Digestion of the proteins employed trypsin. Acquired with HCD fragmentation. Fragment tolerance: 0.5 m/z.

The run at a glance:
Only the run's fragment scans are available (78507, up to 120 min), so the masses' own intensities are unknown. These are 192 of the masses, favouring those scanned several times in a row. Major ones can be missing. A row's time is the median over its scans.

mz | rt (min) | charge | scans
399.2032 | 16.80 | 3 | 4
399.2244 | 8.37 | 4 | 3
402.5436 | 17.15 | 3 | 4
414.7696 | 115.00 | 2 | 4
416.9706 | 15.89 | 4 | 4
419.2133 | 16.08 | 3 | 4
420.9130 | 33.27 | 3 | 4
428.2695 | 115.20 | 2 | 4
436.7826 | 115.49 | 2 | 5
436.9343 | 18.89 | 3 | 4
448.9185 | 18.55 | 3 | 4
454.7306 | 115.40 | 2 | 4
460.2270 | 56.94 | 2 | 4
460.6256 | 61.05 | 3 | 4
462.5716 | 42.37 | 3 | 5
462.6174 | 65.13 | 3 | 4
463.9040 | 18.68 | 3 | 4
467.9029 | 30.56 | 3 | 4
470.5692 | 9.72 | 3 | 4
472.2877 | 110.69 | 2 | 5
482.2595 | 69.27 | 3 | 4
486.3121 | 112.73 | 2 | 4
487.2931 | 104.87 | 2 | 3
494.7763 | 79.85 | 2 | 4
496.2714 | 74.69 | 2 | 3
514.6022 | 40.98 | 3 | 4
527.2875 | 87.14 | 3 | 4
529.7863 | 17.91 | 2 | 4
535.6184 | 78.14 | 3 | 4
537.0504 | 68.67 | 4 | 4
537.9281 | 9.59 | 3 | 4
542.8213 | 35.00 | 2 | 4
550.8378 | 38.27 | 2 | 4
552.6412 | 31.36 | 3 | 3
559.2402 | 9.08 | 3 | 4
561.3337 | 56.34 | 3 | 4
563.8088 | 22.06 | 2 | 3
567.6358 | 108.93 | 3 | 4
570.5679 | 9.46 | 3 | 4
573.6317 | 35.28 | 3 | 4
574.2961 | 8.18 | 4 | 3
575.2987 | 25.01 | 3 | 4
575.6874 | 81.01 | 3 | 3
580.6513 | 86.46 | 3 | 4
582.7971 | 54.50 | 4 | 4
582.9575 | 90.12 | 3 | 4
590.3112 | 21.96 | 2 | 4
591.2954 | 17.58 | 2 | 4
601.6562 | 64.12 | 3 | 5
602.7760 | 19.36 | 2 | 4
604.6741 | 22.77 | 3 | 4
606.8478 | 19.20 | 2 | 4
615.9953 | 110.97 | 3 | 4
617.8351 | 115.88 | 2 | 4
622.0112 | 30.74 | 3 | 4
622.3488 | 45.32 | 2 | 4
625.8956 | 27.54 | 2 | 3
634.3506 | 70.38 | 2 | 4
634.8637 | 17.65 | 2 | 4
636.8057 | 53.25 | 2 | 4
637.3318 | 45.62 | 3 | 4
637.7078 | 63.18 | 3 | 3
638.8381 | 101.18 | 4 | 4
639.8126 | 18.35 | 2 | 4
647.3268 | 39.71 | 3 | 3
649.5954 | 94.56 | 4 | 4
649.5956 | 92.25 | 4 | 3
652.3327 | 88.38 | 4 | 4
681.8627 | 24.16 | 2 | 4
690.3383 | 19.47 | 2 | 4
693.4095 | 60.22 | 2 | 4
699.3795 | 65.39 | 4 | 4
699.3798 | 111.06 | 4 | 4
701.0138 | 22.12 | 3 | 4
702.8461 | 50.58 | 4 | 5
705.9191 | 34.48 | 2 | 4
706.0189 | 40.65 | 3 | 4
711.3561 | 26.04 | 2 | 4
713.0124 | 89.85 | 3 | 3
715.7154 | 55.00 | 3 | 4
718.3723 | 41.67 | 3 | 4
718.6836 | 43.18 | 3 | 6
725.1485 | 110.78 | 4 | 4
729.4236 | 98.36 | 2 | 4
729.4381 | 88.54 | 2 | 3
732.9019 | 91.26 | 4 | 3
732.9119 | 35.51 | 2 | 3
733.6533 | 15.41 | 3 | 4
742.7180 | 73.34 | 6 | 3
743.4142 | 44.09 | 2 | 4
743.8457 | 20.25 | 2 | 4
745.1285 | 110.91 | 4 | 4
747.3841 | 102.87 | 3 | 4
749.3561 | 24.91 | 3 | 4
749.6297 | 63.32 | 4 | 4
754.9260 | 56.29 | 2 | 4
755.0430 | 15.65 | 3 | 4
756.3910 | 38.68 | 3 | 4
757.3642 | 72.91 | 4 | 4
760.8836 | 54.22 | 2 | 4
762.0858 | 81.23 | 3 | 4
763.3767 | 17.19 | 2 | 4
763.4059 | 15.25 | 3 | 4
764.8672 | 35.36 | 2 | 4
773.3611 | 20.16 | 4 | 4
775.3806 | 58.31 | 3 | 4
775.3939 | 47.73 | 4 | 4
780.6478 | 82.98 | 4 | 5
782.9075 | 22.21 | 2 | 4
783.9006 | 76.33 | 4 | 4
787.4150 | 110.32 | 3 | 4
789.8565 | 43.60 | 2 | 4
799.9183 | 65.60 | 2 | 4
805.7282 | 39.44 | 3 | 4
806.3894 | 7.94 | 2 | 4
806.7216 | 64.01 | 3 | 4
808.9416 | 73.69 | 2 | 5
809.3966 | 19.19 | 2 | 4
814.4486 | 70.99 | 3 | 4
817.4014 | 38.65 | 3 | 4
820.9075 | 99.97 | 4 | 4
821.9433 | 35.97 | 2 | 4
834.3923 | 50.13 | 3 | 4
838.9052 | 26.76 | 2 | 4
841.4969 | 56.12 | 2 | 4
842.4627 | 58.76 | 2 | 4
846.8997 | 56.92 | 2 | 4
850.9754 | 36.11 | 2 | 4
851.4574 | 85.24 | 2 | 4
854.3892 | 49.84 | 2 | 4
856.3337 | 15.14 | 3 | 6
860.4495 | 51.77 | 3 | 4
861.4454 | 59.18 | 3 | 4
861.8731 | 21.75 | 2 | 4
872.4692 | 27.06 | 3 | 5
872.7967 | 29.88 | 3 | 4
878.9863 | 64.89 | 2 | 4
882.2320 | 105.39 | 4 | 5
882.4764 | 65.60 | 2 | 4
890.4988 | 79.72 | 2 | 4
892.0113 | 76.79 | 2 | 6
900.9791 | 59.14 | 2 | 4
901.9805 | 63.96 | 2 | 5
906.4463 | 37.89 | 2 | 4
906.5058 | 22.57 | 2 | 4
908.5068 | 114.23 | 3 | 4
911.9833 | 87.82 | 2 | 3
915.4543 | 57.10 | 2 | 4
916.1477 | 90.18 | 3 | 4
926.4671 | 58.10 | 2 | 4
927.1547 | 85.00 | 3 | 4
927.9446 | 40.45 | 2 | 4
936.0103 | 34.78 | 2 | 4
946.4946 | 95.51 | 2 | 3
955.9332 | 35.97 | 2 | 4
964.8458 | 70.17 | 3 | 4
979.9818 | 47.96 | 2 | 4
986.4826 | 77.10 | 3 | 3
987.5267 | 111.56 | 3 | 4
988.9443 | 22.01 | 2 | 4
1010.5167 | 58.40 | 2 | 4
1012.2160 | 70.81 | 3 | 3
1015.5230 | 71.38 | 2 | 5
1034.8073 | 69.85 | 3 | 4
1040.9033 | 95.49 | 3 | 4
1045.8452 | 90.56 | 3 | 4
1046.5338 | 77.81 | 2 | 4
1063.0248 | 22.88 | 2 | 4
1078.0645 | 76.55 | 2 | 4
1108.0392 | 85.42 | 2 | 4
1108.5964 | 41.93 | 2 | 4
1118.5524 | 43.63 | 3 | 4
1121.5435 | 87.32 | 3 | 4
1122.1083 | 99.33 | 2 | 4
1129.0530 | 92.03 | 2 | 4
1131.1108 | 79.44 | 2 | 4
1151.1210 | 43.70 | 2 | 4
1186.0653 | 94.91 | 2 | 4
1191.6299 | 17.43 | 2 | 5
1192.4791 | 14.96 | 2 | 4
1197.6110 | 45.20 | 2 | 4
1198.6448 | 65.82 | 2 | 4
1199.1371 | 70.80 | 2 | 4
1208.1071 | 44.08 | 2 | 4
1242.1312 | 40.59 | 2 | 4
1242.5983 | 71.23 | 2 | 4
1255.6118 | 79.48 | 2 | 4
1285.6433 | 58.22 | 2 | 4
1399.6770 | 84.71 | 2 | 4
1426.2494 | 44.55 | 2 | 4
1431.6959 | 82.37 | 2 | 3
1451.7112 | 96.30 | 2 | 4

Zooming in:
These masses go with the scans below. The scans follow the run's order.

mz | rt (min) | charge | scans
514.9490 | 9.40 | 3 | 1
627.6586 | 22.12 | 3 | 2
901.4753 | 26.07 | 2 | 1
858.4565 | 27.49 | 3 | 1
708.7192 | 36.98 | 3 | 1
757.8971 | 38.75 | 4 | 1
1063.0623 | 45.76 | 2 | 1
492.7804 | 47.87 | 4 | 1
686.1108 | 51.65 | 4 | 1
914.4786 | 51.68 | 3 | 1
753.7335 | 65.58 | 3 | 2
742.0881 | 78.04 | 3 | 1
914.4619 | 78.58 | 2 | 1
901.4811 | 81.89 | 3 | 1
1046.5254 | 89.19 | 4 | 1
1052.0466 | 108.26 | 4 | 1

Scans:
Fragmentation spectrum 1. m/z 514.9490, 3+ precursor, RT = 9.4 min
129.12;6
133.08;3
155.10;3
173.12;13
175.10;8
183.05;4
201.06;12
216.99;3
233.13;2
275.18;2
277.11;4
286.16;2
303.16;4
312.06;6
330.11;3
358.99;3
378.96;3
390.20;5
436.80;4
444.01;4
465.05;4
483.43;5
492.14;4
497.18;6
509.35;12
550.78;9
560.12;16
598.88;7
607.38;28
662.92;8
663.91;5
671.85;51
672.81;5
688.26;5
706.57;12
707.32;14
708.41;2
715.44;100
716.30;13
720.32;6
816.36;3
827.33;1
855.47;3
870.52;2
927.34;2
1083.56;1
Fragment ions:
- 173.12: a(2)
- 175.10: y(1)
- 183.05: b(2)-H2O
- 201.06: b(2)
- 286.16: y(2)-NH3
- 303.16: y(2)
- 312.06: b(3)-H2O
- 330.11: b(3)
- 390.20: y(3)
- 492.14: b(8)^2+
- 550.78: y(9)^2+
- 560.12: y(5)
- 607.38: y(10)^2+
- 662.92: y(11)-H2O^2+
- 671.85: y(11)^2+
- 688.26: y(6)
- 706.57: y(12)-H2O^2+
- 715.44: y(12)^2+
- 816.36: y(7)
- 855.47: b(7)
Suggested sequence: LSEIRQQQGLSQR, 0.99

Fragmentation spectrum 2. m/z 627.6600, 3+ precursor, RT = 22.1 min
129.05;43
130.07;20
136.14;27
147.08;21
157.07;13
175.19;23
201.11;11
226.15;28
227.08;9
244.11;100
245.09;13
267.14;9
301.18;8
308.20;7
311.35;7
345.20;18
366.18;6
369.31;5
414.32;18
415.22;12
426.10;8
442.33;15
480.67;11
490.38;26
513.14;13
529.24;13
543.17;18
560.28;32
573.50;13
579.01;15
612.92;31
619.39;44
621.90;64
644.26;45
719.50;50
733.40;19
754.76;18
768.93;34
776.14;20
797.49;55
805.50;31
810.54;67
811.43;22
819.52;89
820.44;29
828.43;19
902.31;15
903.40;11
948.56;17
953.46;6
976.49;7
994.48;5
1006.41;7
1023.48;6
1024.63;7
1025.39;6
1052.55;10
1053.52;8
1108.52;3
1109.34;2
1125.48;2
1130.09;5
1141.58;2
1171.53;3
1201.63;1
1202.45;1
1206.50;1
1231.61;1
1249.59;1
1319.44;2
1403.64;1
Fragment ions:
- 129.05: a(1) or y(1)-H2O
- 147.08: y(1)
- 226.15: y(2)-H2O
- 244.11: y(2)
- 345.20: y(3)
- 426.10: y(4)-H2O
- 490.38: y(8)^2+
- 513.14: b(12)^3+
- 529.24: b(4)
- 579.01: b(14)^3+
- 619.39: y(10)^2+
- 621.90: parent-H2O^3+
- 644.26: b(5)
- 719.50: b(11)^2+
- 733.40: y(12)^2+
- 768.93: b(12)^2+
- 797.49: y(13)^2+
- 810.54: b(13)-H2O^2+
- 819.52: b(13)^2+
- 902.31: b(7)
- 903.40: b(7) isotope
- 1108.52: y(9)
- 1109.34: y(9) isotope
- 1171.53: b(9)
Suggested sequence: RMQLN[+0.9840]EELRHEVTPK, 0.99

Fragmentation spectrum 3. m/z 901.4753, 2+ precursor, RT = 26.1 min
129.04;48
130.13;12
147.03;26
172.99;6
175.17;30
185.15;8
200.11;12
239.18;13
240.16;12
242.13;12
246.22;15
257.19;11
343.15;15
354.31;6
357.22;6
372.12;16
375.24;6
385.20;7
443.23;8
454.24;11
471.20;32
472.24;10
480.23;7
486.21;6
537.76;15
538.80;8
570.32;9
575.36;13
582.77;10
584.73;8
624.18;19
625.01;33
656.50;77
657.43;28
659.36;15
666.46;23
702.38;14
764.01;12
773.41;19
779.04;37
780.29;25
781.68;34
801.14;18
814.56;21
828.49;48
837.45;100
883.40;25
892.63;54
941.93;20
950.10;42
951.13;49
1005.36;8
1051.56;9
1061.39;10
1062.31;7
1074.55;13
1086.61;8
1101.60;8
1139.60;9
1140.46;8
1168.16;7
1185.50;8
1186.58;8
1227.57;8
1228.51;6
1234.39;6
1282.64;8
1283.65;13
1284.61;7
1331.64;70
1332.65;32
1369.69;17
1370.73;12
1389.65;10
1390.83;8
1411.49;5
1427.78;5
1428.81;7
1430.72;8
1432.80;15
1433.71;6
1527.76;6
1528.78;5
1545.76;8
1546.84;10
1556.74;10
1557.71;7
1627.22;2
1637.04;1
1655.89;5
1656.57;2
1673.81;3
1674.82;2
Fragment ions:
- 129.04: y(1)-H2O
- 147.03: y(1)
- 239.18: b(2)-H2O
- 246.22: y(2)
- 257.19: b(2)
- 354.31: b(3)-H2O
- 357.22: y(3)-H2O
- 372.12: b(3)
- 375.24: y(3)
- 443.23: a(4)
- 454.24: b(4)-NH3
- 471.20: b(4)
- 472.24: b(4) isotope
- 575.36: y(5)
- 666.46: y(12)^2+
- 773.41: y(14)^2+
- 779.04: b(14)^2+
- 828.49: b(15)^2+ or y(15)-H2O^2+
- 837.45: y(15)^2+
- 892.63: parent-H2O^2+
- 1227.57: b(11)
- 1228.51: b(11) isotope
- 1331.64: y(12)
- 1332.65: y(12) isotope
- 1427.78: b(13)
- 1430.72: y(13)
- 1527.76: y(14)-H2O
- 1545.76: y(14)
- 1556.74: b(14)
- 1557.71: b(14) isotope
- 1673.81: y(15)
- 1674.82: y(15) isotope
Suggested sequence: KQDVPSFRPGDTVEVK, 0.99

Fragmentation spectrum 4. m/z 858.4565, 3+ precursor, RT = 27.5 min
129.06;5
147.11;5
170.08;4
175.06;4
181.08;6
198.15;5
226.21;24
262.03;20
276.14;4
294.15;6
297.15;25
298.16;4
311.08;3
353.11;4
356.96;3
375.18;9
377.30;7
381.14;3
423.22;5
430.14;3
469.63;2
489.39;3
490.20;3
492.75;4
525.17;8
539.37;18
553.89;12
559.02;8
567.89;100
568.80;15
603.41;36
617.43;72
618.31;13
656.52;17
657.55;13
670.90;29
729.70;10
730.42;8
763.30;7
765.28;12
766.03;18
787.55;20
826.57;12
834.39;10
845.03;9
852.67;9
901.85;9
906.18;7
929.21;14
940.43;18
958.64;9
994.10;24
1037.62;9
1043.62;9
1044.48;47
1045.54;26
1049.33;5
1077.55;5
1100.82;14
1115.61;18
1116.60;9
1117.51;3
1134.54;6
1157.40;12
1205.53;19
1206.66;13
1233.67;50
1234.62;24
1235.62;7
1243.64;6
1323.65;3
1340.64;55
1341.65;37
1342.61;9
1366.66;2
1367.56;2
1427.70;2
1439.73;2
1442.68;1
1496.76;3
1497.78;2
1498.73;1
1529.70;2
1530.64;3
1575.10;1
Fragment ions:
- 129.06: y(1)-H2O
- 147.11: y(1)
- 276.14: y(2)
- 377.30: y(3)
- 539.37: b(8)^2+
- 567.89: b(9)^2+
- 617.43: b(10)^2+
- 670.90: y(13)^2+
- 729.70: b(12)^2+
- 763.30: y(7)
- 765.28: b(13)^2+
- 834.39: y(8)
- 852.67: parent-H2O^3+
- 906.18: b(16)^2+
- 940.43: b(7)
- 1044.48: y(10)
- 1045.54: y(10) isotope
- 1077.55: b(8)
- 1115.61: y(11)
- 1116.60: y(11) isotope
- 1134.54: b(9)
- 1233.67: b(10)
- 1234.62: b(10) isotope
- 1243.64: y(12)
- 1323.65: y(13)-NH3
- 1340.64: y(13)
- 1341.65: y(13) isotope
- 1439.73: y(14)
- 1496.76: y(15)
- 1497.78: y(15) isotope
- 1529.70: b(13)
Suggested sequence: IHRQIYEHGVPQAPLAVTGETEK, 0.99

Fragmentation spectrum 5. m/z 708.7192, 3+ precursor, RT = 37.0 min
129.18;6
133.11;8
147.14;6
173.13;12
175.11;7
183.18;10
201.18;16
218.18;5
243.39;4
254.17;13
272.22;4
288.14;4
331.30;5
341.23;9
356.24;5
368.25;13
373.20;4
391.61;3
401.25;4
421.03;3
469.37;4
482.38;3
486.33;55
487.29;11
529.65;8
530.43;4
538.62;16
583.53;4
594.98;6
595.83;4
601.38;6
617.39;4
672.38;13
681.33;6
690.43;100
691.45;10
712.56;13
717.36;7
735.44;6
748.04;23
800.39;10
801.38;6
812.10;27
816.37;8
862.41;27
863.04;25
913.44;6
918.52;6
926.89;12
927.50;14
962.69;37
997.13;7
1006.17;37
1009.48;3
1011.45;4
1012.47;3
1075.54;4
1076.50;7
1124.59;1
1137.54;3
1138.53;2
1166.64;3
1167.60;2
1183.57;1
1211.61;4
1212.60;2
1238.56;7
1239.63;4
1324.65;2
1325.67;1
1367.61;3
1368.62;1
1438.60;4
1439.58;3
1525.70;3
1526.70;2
Fragment ions:
- 173.13: a(2)
- 175.11: y(1)
- 183.18: b(2)-H2O
- 201.18: b(2)
- 254.17: b(3)-H2O
- 272.22: b(3)
- 288.14: y(2)
- 401.25: b(4)
- 486.33: y(4)
- 487.29: y(4) isotope
- 601.38: y(5)
- 672.38: y(6)
- 712.56: y(13)^2+
- 748.04: y(14)^2+
- 800.39: y(7)
- 801.38: y(7) isotope
- 812.10: y(15)^2+
- 862.41: y(16)^2+
- 913.44: y(8)
- 926.89: y(17)^2+
- 962.69: y(18)^2+
- 1006.17: y(19)^2+
- 1166.64: y(11)
- 1167.60: y(11) isotope
- 1211.61: b(12)
- 1212.60: b(12) isotope
- 1324.65: b(13)
- 1325.67: b(13) isotope
Suggested sequence: LSAETQATRGPVLQADPTLR, 0.99

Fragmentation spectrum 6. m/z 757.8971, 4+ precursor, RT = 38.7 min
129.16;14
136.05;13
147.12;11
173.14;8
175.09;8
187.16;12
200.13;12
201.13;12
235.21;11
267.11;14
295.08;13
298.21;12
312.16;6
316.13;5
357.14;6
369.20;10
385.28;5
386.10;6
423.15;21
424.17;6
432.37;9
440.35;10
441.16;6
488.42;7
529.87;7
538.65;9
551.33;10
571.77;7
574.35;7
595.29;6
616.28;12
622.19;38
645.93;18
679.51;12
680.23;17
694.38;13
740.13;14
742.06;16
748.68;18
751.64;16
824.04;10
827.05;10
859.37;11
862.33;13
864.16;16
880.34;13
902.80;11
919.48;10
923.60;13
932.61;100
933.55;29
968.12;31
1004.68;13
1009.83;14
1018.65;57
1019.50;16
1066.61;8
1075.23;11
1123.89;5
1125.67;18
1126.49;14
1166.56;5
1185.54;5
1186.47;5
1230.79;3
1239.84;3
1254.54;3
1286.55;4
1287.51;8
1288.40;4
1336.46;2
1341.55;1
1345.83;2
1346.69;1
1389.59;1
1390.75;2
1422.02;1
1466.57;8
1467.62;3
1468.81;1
Fragment ions:
- 129.16: y(1)-H2O
- 147.12: y(1)
- 200.13: y(2)-H2O
- 267.11: a(2)
- 295.08: b(2)
- 423.15: b(3)
- 424.17: b(3) isotope
- 551.33: b(4)
- 574.35: y(5)
- 622.19: y(17)^3+
- 645.93: y(18)^3+
- 679.51: y(19)^3+
- 680.23: b(5)
- 742.06: y(13)^2+
- 827.05: y(15)^2+ or y(23)^3+
- 862.33: b(7)-H2O
- 880.34: b(7)
- 923.60: y(17)-H2O^2+
- 932.61: y(17)^2+
- 968.12: y(18)^2+
- 1018.65: y(19)^2+
- 1075.23: y(20)^2+
- 1125.67: y(21)^2+
- 1230.79: y(23)-H2O^2+
- 1239.84: y(23)^2+
- 1345.83: y(12)
- 1346.69: y(12) isotope
Suggested sequence: M[+15.9949]FQQEVTITAPNGLHTRPAAQFVKEAK, 0.99

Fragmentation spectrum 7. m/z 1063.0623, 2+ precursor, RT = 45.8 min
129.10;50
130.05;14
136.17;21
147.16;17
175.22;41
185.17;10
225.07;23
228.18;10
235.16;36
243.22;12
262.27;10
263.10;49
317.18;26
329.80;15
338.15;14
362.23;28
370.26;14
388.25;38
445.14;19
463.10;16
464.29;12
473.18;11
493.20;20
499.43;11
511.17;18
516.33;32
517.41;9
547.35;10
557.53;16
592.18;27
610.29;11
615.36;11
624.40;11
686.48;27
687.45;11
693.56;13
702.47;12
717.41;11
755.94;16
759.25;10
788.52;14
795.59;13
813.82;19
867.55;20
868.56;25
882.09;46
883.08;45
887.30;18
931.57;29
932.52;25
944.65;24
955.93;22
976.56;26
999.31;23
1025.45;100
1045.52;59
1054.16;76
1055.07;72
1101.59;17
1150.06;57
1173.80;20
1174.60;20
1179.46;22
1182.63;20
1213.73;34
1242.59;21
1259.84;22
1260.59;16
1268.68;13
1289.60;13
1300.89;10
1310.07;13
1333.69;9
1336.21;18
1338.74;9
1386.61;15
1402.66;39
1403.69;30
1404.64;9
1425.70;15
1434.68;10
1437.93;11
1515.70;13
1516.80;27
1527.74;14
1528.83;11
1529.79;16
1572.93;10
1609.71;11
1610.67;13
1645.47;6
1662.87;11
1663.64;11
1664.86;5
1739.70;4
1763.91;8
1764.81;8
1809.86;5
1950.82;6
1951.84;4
Fragment ions:
- 129.10: y(1)-H2O
- 136.17: immonium Y
- 147.16: y(1)
- 235.16: a(2)
- 243.22: y(2)-NH3
- 263.10: b(2)
- 317.18: y(3)
- 362.23: b(3)
- 370.26: y(4)-H2O
- 388.25: y(4)
- 445.14: b(4)-H2O
- 463.10: b(4)
- 516.33: y(5)
- 517.41: y(5) isotope
- 610.29: b(5)
- 615.36: y(6)
- 686.48: y(7)
- 687.45: y(7) isotope
- 755.94: b(13)^2+
- 1045.52: y(10)
- 1054.16: parent-H2O^2+
- 1402.66: y(13)
- 1403.69: y(13) isotope
- 1515.70: y(14)
- 1609.71: b(14)
- 1610.67: b(14) isotope
- 1662.87: y(15)
- 1763.91: y(16)
- 1764.81: y(16) isotope
Suggested sequence: VYVTFLNDKDEDAVKAGIK, 0.99

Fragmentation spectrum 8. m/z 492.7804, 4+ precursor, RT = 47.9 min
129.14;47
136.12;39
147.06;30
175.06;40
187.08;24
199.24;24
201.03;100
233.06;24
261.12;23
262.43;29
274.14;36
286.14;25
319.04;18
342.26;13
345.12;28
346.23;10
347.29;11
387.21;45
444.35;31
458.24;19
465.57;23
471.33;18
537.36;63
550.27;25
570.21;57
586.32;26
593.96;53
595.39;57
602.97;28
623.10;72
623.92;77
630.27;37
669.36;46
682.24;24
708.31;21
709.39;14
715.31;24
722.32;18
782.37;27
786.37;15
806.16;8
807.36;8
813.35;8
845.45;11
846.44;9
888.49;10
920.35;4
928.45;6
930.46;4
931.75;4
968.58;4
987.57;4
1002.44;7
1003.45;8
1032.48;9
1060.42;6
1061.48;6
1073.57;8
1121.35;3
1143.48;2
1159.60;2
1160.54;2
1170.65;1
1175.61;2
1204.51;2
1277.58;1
Fragment ions:
- 129.14: y(1)-H2O
- 147.06: y(1)
- 261.12: y(2)
- 286.14: b(5)^2+
- 342.26: b(3)
- 444.35: y(8)^2+
- 537.36: y(10)^2+
- 570.21: b(5)
- 593.96: y(11)^2+
- 669.36: b(6)
- 715.31: y(6)
- 782.37: b(7)
- 786.37: y(7)
- 845.45: b(16)-H2O^2+
- 1002.44: y(9)
- 1073.57: y(10)
Suggested sequence: ARNIDVLIADTAGRLQNK, 0.99

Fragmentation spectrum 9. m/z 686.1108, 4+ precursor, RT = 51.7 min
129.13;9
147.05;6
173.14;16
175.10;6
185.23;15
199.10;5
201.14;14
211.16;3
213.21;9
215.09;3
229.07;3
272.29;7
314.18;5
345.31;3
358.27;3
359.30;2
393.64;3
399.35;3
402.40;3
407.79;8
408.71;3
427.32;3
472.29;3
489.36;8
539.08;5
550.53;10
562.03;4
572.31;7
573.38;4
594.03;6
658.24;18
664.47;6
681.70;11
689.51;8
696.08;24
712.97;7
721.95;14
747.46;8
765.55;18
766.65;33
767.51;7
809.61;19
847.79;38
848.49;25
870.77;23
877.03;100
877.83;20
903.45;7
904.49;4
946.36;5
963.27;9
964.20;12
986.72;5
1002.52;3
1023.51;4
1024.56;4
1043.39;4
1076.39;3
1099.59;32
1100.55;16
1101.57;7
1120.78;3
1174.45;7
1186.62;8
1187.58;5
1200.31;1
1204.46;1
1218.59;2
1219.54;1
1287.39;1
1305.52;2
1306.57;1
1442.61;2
Fragment ions:
- 173.14: a(2)
- 175.10: y(1)
- 201.14: b(2)
- 489.36: y(4)
- 550.53: y(10)^2+
- 658.24: b(7)
- 681.70: parent-H2O^4+
- 712.97: y(13)^2+
- 809.61: y(22)^3+
- 847.79: y(23)^3+
- 870.77: b(16)^2+ or y(24)-H2O^3+
- 877.03: y(24)^3+
- 903.45: y(8)
- 904.49: y(8) isotope
- 1002.52: y(9)
- 1099.59: y(10)
- 1100.55: y(10) isotope
- 1120.78: y(20)^2+
- 1186.62: y(11)
- 1187.58: y(11) isotope
Suggested sequence: ISN[+0.9840]GEGVERVFQTHSPVVDSISVKR, 0.70; alternatively ISNGEGVERVFQ[+0.9840]THSPVVDSISVKR, 0.15; alternatively ISNGEGVER[+0.9840]VFQTHSPVVDSISVKR, 0.05
Too few site-determining ions to place the modification firmly.

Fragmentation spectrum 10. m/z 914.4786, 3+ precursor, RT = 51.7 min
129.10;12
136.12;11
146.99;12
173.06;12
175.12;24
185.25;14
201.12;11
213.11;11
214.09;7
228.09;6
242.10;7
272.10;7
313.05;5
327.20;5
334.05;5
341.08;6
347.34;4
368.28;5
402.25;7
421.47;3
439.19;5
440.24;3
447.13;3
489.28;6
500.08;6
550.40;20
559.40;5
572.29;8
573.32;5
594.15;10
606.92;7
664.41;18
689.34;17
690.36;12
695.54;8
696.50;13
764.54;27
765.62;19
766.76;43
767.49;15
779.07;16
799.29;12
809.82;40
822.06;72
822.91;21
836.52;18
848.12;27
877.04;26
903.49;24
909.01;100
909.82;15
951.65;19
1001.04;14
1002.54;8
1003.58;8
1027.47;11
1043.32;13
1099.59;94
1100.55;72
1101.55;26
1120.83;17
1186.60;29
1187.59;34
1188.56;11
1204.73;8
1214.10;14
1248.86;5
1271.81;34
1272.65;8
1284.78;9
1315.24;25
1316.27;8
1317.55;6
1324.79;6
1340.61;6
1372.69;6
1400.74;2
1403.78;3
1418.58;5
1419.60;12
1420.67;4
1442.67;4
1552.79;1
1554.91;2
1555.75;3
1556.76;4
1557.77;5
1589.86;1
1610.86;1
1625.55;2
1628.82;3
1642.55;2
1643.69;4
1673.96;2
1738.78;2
Fragment ions:
- 173.06: a(2)
- 175.12: y(1)
- 201.12: b(2)
- 402.25: y(3)
- 489.28: y(4)
- 550.40: y(10)^2+
- 689.34: y(6)
- 695.54: y(18)^3+
- 809.82: y(22)^3+
- 822.06: b(15)^2+
- 848.12: y(23)^3+
- 877.04: y(24)^3+
- 903.49: y(8)
- 1002.54: y(9)
- 1027.47: b(19)^2+
- 1099.59: y(10)
- 1100.55: y(10) isotope
- 1120.83: y(20)^2+
- 1186.60: y(11)
- 1204.73: y(22)-H2O^2+
- 1214.10: y(22)^2+
- 1317.55: b(12)
- 1418.58: b(13)
- 1552.79: y(14)
- 1555.75: b(14)
- 1556.76: b(14) isotope
Suggested sequence: ISN[+0.9840]GEGVERVFQTHSPVVDSISVKR, 0.65; alternatively ISNGEGVERVFQ[+0.9840]THSPVVDSISVKR, 0.25
Too few site-determining ions to place the modification firmly.

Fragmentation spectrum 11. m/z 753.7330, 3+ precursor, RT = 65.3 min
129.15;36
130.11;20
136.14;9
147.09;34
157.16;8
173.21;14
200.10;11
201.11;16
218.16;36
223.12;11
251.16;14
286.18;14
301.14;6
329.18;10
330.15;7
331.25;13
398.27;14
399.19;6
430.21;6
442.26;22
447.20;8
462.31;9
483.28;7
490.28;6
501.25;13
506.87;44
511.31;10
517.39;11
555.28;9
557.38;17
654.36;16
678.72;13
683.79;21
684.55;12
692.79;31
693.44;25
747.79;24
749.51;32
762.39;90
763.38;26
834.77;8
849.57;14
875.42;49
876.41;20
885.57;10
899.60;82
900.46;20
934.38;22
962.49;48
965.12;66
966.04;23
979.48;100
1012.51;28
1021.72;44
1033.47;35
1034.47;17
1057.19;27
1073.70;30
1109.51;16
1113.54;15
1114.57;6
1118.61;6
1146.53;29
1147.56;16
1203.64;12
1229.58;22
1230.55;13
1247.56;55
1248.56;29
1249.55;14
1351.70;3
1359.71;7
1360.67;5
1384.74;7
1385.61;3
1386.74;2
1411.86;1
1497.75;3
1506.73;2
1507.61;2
Fragment ions:
- 129.15: y(1)-H2O
- 147.09: y(1)
- 200.10: y(2)-H2O
- 201.11: b(2)
- 218.16: y(2)
- 331.25: y(3)
- 430.21: b(4)-NH3
- 447.20: b(4)
- 462.31: y(4)
- 506.87: y(9)^2+
- 517.39: b(9)^2+
- 557.38: y(10)^2+
- 654.36: y(12)-H2O^2+
- 683.79: b(12)-H2O^2+
- 692.79: b(12)^2+
- 747.79: parent-H2O^3+
- 749.51: b(13)^2+
- 762.39: y(7)
- 763.38: y(7) isotope
- 834.77: b(15)^2+
- 849.57: y(15)^2+
- 875.42: y(8)
- 876.41: y(8) isotope
- 899.60: b(16)^2+
- 934.38: b(8)
- 965.12: b(17)^2+
- 1012.51: y(9)
- 1021.72: b(18)^2+
- 1033.47: b(9)
- 1034.47: b(9) isotope
- 1057.19: b(19)^2+
- 1073.70: y(19)^2+
- 1113.54: y(10)
- 1114.57: y(10) isotope
- 1118.61: a(10)
- 1146.53: b(10)
- 1147.56: b(10) isotope
- 1229.58: b(11)-H2O
- 1230.55: b(11)-H2O isotope
- 1247.56: b(11)
- 1248.56: b(11) isotope
- 1384.74: b(12)
- 1385.61: b(12) isotope
- 1497.75: b(13)
Suggested sequence: ISFVDRSEVLTHIGNEMLAK, 0.99

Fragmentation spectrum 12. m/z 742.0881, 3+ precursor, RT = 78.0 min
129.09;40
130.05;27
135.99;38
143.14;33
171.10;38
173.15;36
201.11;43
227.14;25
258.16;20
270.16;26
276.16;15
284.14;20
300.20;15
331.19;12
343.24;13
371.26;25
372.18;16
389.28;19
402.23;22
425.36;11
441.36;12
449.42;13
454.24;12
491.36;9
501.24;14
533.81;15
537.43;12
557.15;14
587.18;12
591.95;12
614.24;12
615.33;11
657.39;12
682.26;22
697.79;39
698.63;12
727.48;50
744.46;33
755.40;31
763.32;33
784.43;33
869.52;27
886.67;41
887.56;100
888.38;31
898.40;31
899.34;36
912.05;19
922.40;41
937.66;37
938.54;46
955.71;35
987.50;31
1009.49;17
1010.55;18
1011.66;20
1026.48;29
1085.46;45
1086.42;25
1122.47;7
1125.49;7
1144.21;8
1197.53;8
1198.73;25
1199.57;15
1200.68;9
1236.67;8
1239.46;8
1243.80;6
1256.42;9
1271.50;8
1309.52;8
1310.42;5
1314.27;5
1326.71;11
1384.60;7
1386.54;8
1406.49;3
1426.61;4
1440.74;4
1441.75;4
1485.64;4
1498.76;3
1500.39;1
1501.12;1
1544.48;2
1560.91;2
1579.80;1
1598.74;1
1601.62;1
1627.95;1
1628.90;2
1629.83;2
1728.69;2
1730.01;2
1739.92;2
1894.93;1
Fragment ions:
- 129.09: y(1)-H2O
- 258.16: b(2)
- 331.19: y(3)
- 402.23: y(4)
- 501.24: y(5)
- 557.15: b(5)
- 614.24: b(6)
- 727.48: b(7)
- 784.43: y(7)
- 898.40: b(8)
- 899.34: y(8)
- 912.05: b(16)^2+
- 938.54: b(17)-H2O^2+
- 1009.49: b(9)-NH3
- 1010.55: y(9)-H2O
- 1026.48: b(9)
- 1085.46: y(10)
- 1086.42: y(10) isotope
- 1122.47: b(10)-NH3
- 1198.73: y(11)
- 1199.57: y(11) isotope
- 1309.52: y(12)-NH3
- 1310.42: y(12)-NH3 isotope
- 1326.71: y(12)
- 1440.74: b(13)
- 1441.75: b(13) isotope
Suggested sequence: TRVSLGLK[+43.0058]QLGEDPWVAIAK, 0.90

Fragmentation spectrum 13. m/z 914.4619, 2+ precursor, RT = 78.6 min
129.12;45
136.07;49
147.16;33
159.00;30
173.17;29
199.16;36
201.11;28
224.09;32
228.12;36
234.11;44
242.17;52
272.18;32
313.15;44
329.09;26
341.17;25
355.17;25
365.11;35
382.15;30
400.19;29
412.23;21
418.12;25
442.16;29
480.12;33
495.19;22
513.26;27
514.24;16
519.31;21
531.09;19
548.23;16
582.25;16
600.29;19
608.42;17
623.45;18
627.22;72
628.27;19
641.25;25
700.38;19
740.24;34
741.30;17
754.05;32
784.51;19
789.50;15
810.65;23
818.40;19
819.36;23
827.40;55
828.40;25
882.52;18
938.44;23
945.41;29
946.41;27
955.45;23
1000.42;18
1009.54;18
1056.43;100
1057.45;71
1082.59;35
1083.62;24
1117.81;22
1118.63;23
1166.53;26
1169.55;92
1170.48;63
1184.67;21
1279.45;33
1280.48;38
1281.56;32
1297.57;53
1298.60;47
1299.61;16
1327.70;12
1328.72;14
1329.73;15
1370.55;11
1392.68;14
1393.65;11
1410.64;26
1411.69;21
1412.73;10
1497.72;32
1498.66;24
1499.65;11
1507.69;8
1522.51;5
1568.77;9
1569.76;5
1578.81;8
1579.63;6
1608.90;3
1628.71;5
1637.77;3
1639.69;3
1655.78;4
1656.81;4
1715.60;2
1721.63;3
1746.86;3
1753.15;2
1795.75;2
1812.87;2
Fragment ions:
- 129.12: y(1)-H2O
- 147.16: y(1)
- 173.17: b(2)
- 234.11: y(2)
- 313.15: b(4)-H2O
- 365.11: y(3)
- 400.19: b(5)-H2O
- 418.12: b(5)
- 480.12: y(4)
- 513.26: b(6)-H2O
- 531.09: b(6)
- 627.22: y(5)
- 628.27: y(5) isotope
- 641.25: b(7)-H2O
- 740.24: y(6)
- 741.30: y(6) isotope
- 819.36: y(15)-H2O^2+
- 827.40: y(7)
- 938.44: y(8)-NH3
- 955.45: y(8)
- 1056.43: y(9)
- 1057.45: y(9) isotope
- 1169.55: y(10)
- 1170.48: y(10) isotope
- 1297.57: y(11)
- 1298.60: y(11) isotope
- 1392.68: y(12)-H2O
- 1410.64: y(12)
- 1411.69: y(12) isotope
- 1497.72: y(13)
- 1498.66: y(13) isotope
- 1568.77: y(14)
- 1569.76: y(14) isotope
- 1637.77: y(15)-H2O
- 1655.78: y(15)
- 1656.81: y(15) isotope
Suggested sequence: ATSASLQLTQSIFDMSK, 0.99

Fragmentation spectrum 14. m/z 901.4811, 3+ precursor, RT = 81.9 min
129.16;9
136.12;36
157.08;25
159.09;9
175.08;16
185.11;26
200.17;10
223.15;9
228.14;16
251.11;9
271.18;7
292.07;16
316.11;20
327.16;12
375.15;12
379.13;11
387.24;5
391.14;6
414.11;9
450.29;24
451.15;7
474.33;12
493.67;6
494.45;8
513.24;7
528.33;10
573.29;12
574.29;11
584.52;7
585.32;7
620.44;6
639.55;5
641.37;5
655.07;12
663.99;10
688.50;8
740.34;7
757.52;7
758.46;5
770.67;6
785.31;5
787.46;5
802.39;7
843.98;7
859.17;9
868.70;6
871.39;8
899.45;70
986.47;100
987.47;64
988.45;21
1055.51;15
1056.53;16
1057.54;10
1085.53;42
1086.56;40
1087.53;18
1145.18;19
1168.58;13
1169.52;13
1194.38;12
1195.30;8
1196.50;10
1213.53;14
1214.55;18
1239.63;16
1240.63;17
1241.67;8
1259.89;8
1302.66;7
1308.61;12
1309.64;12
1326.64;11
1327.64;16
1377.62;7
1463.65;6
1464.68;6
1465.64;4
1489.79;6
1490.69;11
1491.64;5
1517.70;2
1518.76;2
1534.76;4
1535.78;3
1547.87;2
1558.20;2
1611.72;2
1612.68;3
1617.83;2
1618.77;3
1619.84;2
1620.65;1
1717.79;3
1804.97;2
Fragment ions:
- 136.12: immonium Y
- 157.08: a(2) or y(1)-H2O
- 175.08: y(1)
- 185.11: b(2)
- 271.18: y(2)-NH3
- 316.11: b(3)
- 375.15: y(3)
- 387.24: a(4)
- 450.29: y(8)^2+
- 474.33: y(4)
- 493.67: y(9)^2+
- 513.24: b(5)-NH3
- 528.33: b(10)^2+
- 573.29: y(5)
- 620.44: b(12)^2+
- 663.99: b(13)^2+
- 785.31: y(7)-NH3
- 802.39: y(7)
- 859.17: b(16)^2+
- 899.45: y(8)
- 986.47: y(9)
- 987.47: y(9) isotope
- 1055.51: b(10)
- 1056.53: b(20)-H2O^2+
- 1085.53: y(10)
- 1168.58: b(11)
- 1194.38: y(22)^2+
- 1196.50: y(11)-NH3
- 1213.53: y(11)
- 1239.63: b(12)
- 1259.89: y(23)^2+
- 1309.64: b(13)-NH3
- 1326.64: b(13)
- 1463.65: y(13)
- 1464.68: y(13) isotope
- 1489.79: b(14)
- 1534.76: y(14)
- 1535.78: y(14) isotope
- 1617.83: b(15)
Suggested sequence: AIMVN[+0.9840]GRVVNIASYQVSPNDVVSIR, 0.70; alternatively AIMVNGRVVN[+0.9840]IASYQVSPNDVVSIR, 0.15
Too few site-determining ions to place the modification firmly.

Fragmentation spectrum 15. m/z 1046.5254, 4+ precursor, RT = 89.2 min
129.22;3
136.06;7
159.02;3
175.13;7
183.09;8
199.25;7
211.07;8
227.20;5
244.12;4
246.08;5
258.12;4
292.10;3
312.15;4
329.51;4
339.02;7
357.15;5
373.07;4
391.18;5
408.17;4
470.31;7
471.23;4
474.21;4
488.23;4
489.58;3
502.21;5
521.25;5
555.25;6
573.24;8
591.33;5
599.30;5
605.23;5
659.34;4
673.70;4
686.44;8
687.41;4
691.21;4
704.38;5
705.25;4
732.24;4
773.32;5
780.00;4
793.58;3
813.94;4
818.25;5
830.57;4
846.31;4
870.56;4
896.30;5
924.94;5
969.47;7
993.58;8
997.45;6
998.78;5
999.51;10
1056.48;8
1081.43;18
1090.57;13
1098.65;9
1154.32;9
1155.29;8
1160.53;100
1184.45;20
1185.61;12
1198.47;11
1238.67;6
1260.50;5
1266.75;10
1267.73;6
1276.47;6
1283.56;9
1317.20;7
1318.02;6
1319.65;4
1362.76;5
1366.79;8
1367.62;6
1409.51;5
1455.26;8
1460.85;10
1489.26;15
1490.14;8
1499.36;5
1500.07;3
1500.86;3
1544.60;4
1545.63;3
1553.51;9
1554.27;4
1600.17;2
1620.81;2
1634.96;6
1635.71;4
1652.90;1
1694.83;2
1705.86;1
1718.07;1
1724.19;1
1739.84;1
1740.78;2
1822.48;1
Fragment ions:
- 136.06: immonium Y
- 175.13: y(1)
- 312.15: y(2)
- 357.15: b(4)
- 470.31: y(4)
- 573.24: b(6)-H2O
- 591.33: b(6)
- 599.30: y(5)
- 704.38: b(7)
- 969.47: y(8)
- 993.58: y(27)^3+
- 1056.48: y(9)
- 1090.57: y(29)^3+
- 1160.53: y(31)^3+
- 1184.45: y(11)
- 1185.61: y(11) isotope
- 1198.47: y(32)^3+
- 1238.67: b(23)^2+
- 1260.50: y(22)^2+
- 1266.75: y(12)-NH3
- 1267.73: y(12)-NH3 isotope
- 1283.56: y(12)
- 1319.65: b(13)
- 1366.79: y(24)^2+
- 1460.85: y(26)^2+
- 1544.60: y(14)
- 1545.63: y(14) isotope
- 1553.51: y(28)^2+
Suggested sequence: VGLSFSLPIYQGGMVNSQVK[+43.0058]QAQYNFVGASEQLESAHR, 0.60

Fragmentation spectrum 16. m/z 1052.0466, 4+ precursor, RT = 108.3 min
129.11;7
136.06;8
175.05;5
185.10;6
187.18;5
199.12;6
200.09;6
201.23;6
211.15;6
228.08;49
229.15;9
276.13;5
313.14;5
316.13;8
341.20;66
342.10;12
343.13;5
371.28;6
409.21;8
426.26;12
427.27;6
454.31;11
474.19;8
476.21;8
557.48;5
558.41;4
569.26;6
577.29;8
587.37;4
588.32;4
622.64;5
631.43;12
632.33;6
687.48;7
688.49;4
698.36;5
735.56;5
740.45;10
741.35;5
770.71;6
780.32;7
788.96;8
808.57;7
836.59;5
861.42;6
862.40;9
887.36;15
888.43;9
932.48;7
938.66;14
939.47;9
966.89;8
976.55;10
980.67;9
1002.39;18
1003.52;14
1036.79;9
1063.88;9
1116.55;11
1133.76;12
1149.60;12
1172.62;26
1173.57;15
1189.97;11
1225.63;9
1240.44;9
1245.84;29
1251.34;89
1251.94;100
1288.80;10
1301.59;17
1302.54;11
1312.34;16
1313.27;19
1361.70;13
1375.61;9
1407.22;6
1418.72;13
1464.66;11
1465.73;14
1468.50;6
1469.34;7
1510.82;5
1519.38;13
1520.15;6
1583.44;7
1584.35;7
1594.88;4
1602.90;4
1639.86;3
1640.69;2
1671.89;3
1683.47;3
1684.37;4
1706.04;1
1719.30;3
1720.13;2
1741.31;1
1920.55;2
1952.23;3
Fragment ions:
- 175.05: y(1)
- 211.15: b(2)-NH3
- 228.08: b(2)
- 313.14: a(3)
- 341.20: b(3)
- 426.26: a(4)
- 454.31: b(4)
- 740.45: y(13)^2+
- 862.40: y(7)
- 976.55: y(17)^2+
- 1063.88: b(20)^2+
- 1133.76: y(20)^2+
- 1149.60: y(10)
- 1189.97: y(32)^3+ or y(21)-NH3^2+
- 1251.34: y(34)^3+
- 1312.34: y(23)^2+
- 1361.70: y(24)^2+
- 1418.72: y(25)^2+
- 1464.66: b(27)^2+
- 1465.73: b(14)-H2O
- 1519.38: y(27)^2+
- 1583.44: y(28)^2+
- 1594.88: y(14)
- 1639.86: y(29)^2+
- 1683.47: y(30)^2+
Suggested sequence: LNLIPSMASIQTTLVNNEVSKPLFDMAKGETPFEINSR, 0.98

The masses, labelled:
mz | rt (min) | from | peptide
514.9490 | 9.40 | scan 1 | LSEIRQQQGLSQR
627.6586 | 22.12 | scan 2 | RMQLN[+0.9840]EELRHEVTPK
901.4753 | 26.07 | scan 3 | KQDVPSFRPGDTVEVK
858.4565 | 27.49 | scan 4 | IHRQIYEHGVPQAPLAVTGETEK
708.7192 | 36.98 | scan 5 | LSAETQATRGPVLQADPTLR
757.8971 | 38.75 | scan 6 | M[+15.9949]FQQEVTITAPNGLHTRPAAQFVKEAK
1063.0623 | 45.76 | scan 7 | VYVTFLNDKDEDAVKAGIK
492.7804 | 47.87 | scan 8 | ARNIDVLIADTAGRLQNK
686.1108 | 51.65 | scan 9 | ISN[+0.9840]GEGVERVFQTHSPVVDSISVKR (site uncertain)
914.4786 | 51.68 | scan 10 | ISN[+0.9840]GEGVERVFQTHSPVVDSISVKR (site uncertain)
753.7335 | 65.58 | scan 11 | ISFVDRSEVLTHIGNEMLAK
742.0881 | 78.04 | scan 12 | TRVSLGLK[+43.0058]QLGEDPWVAIAK
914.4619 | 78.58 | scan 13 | ATSASLQLTQSIFDMSK
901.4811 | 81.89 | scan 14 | AIMVN[+0.9840]GRVVNIASYQVSPNDVVSIR (site uncertain)
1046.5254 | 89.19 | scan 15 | VGLSFSLPIYQGGMVNSQVK[+43.0058]QAQYNFVGASEQLESAHR (uncertain)
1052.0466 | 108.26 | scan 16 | LNLIPSMASIQTTLVNNEVSKPLFDMAKGETPFEINSR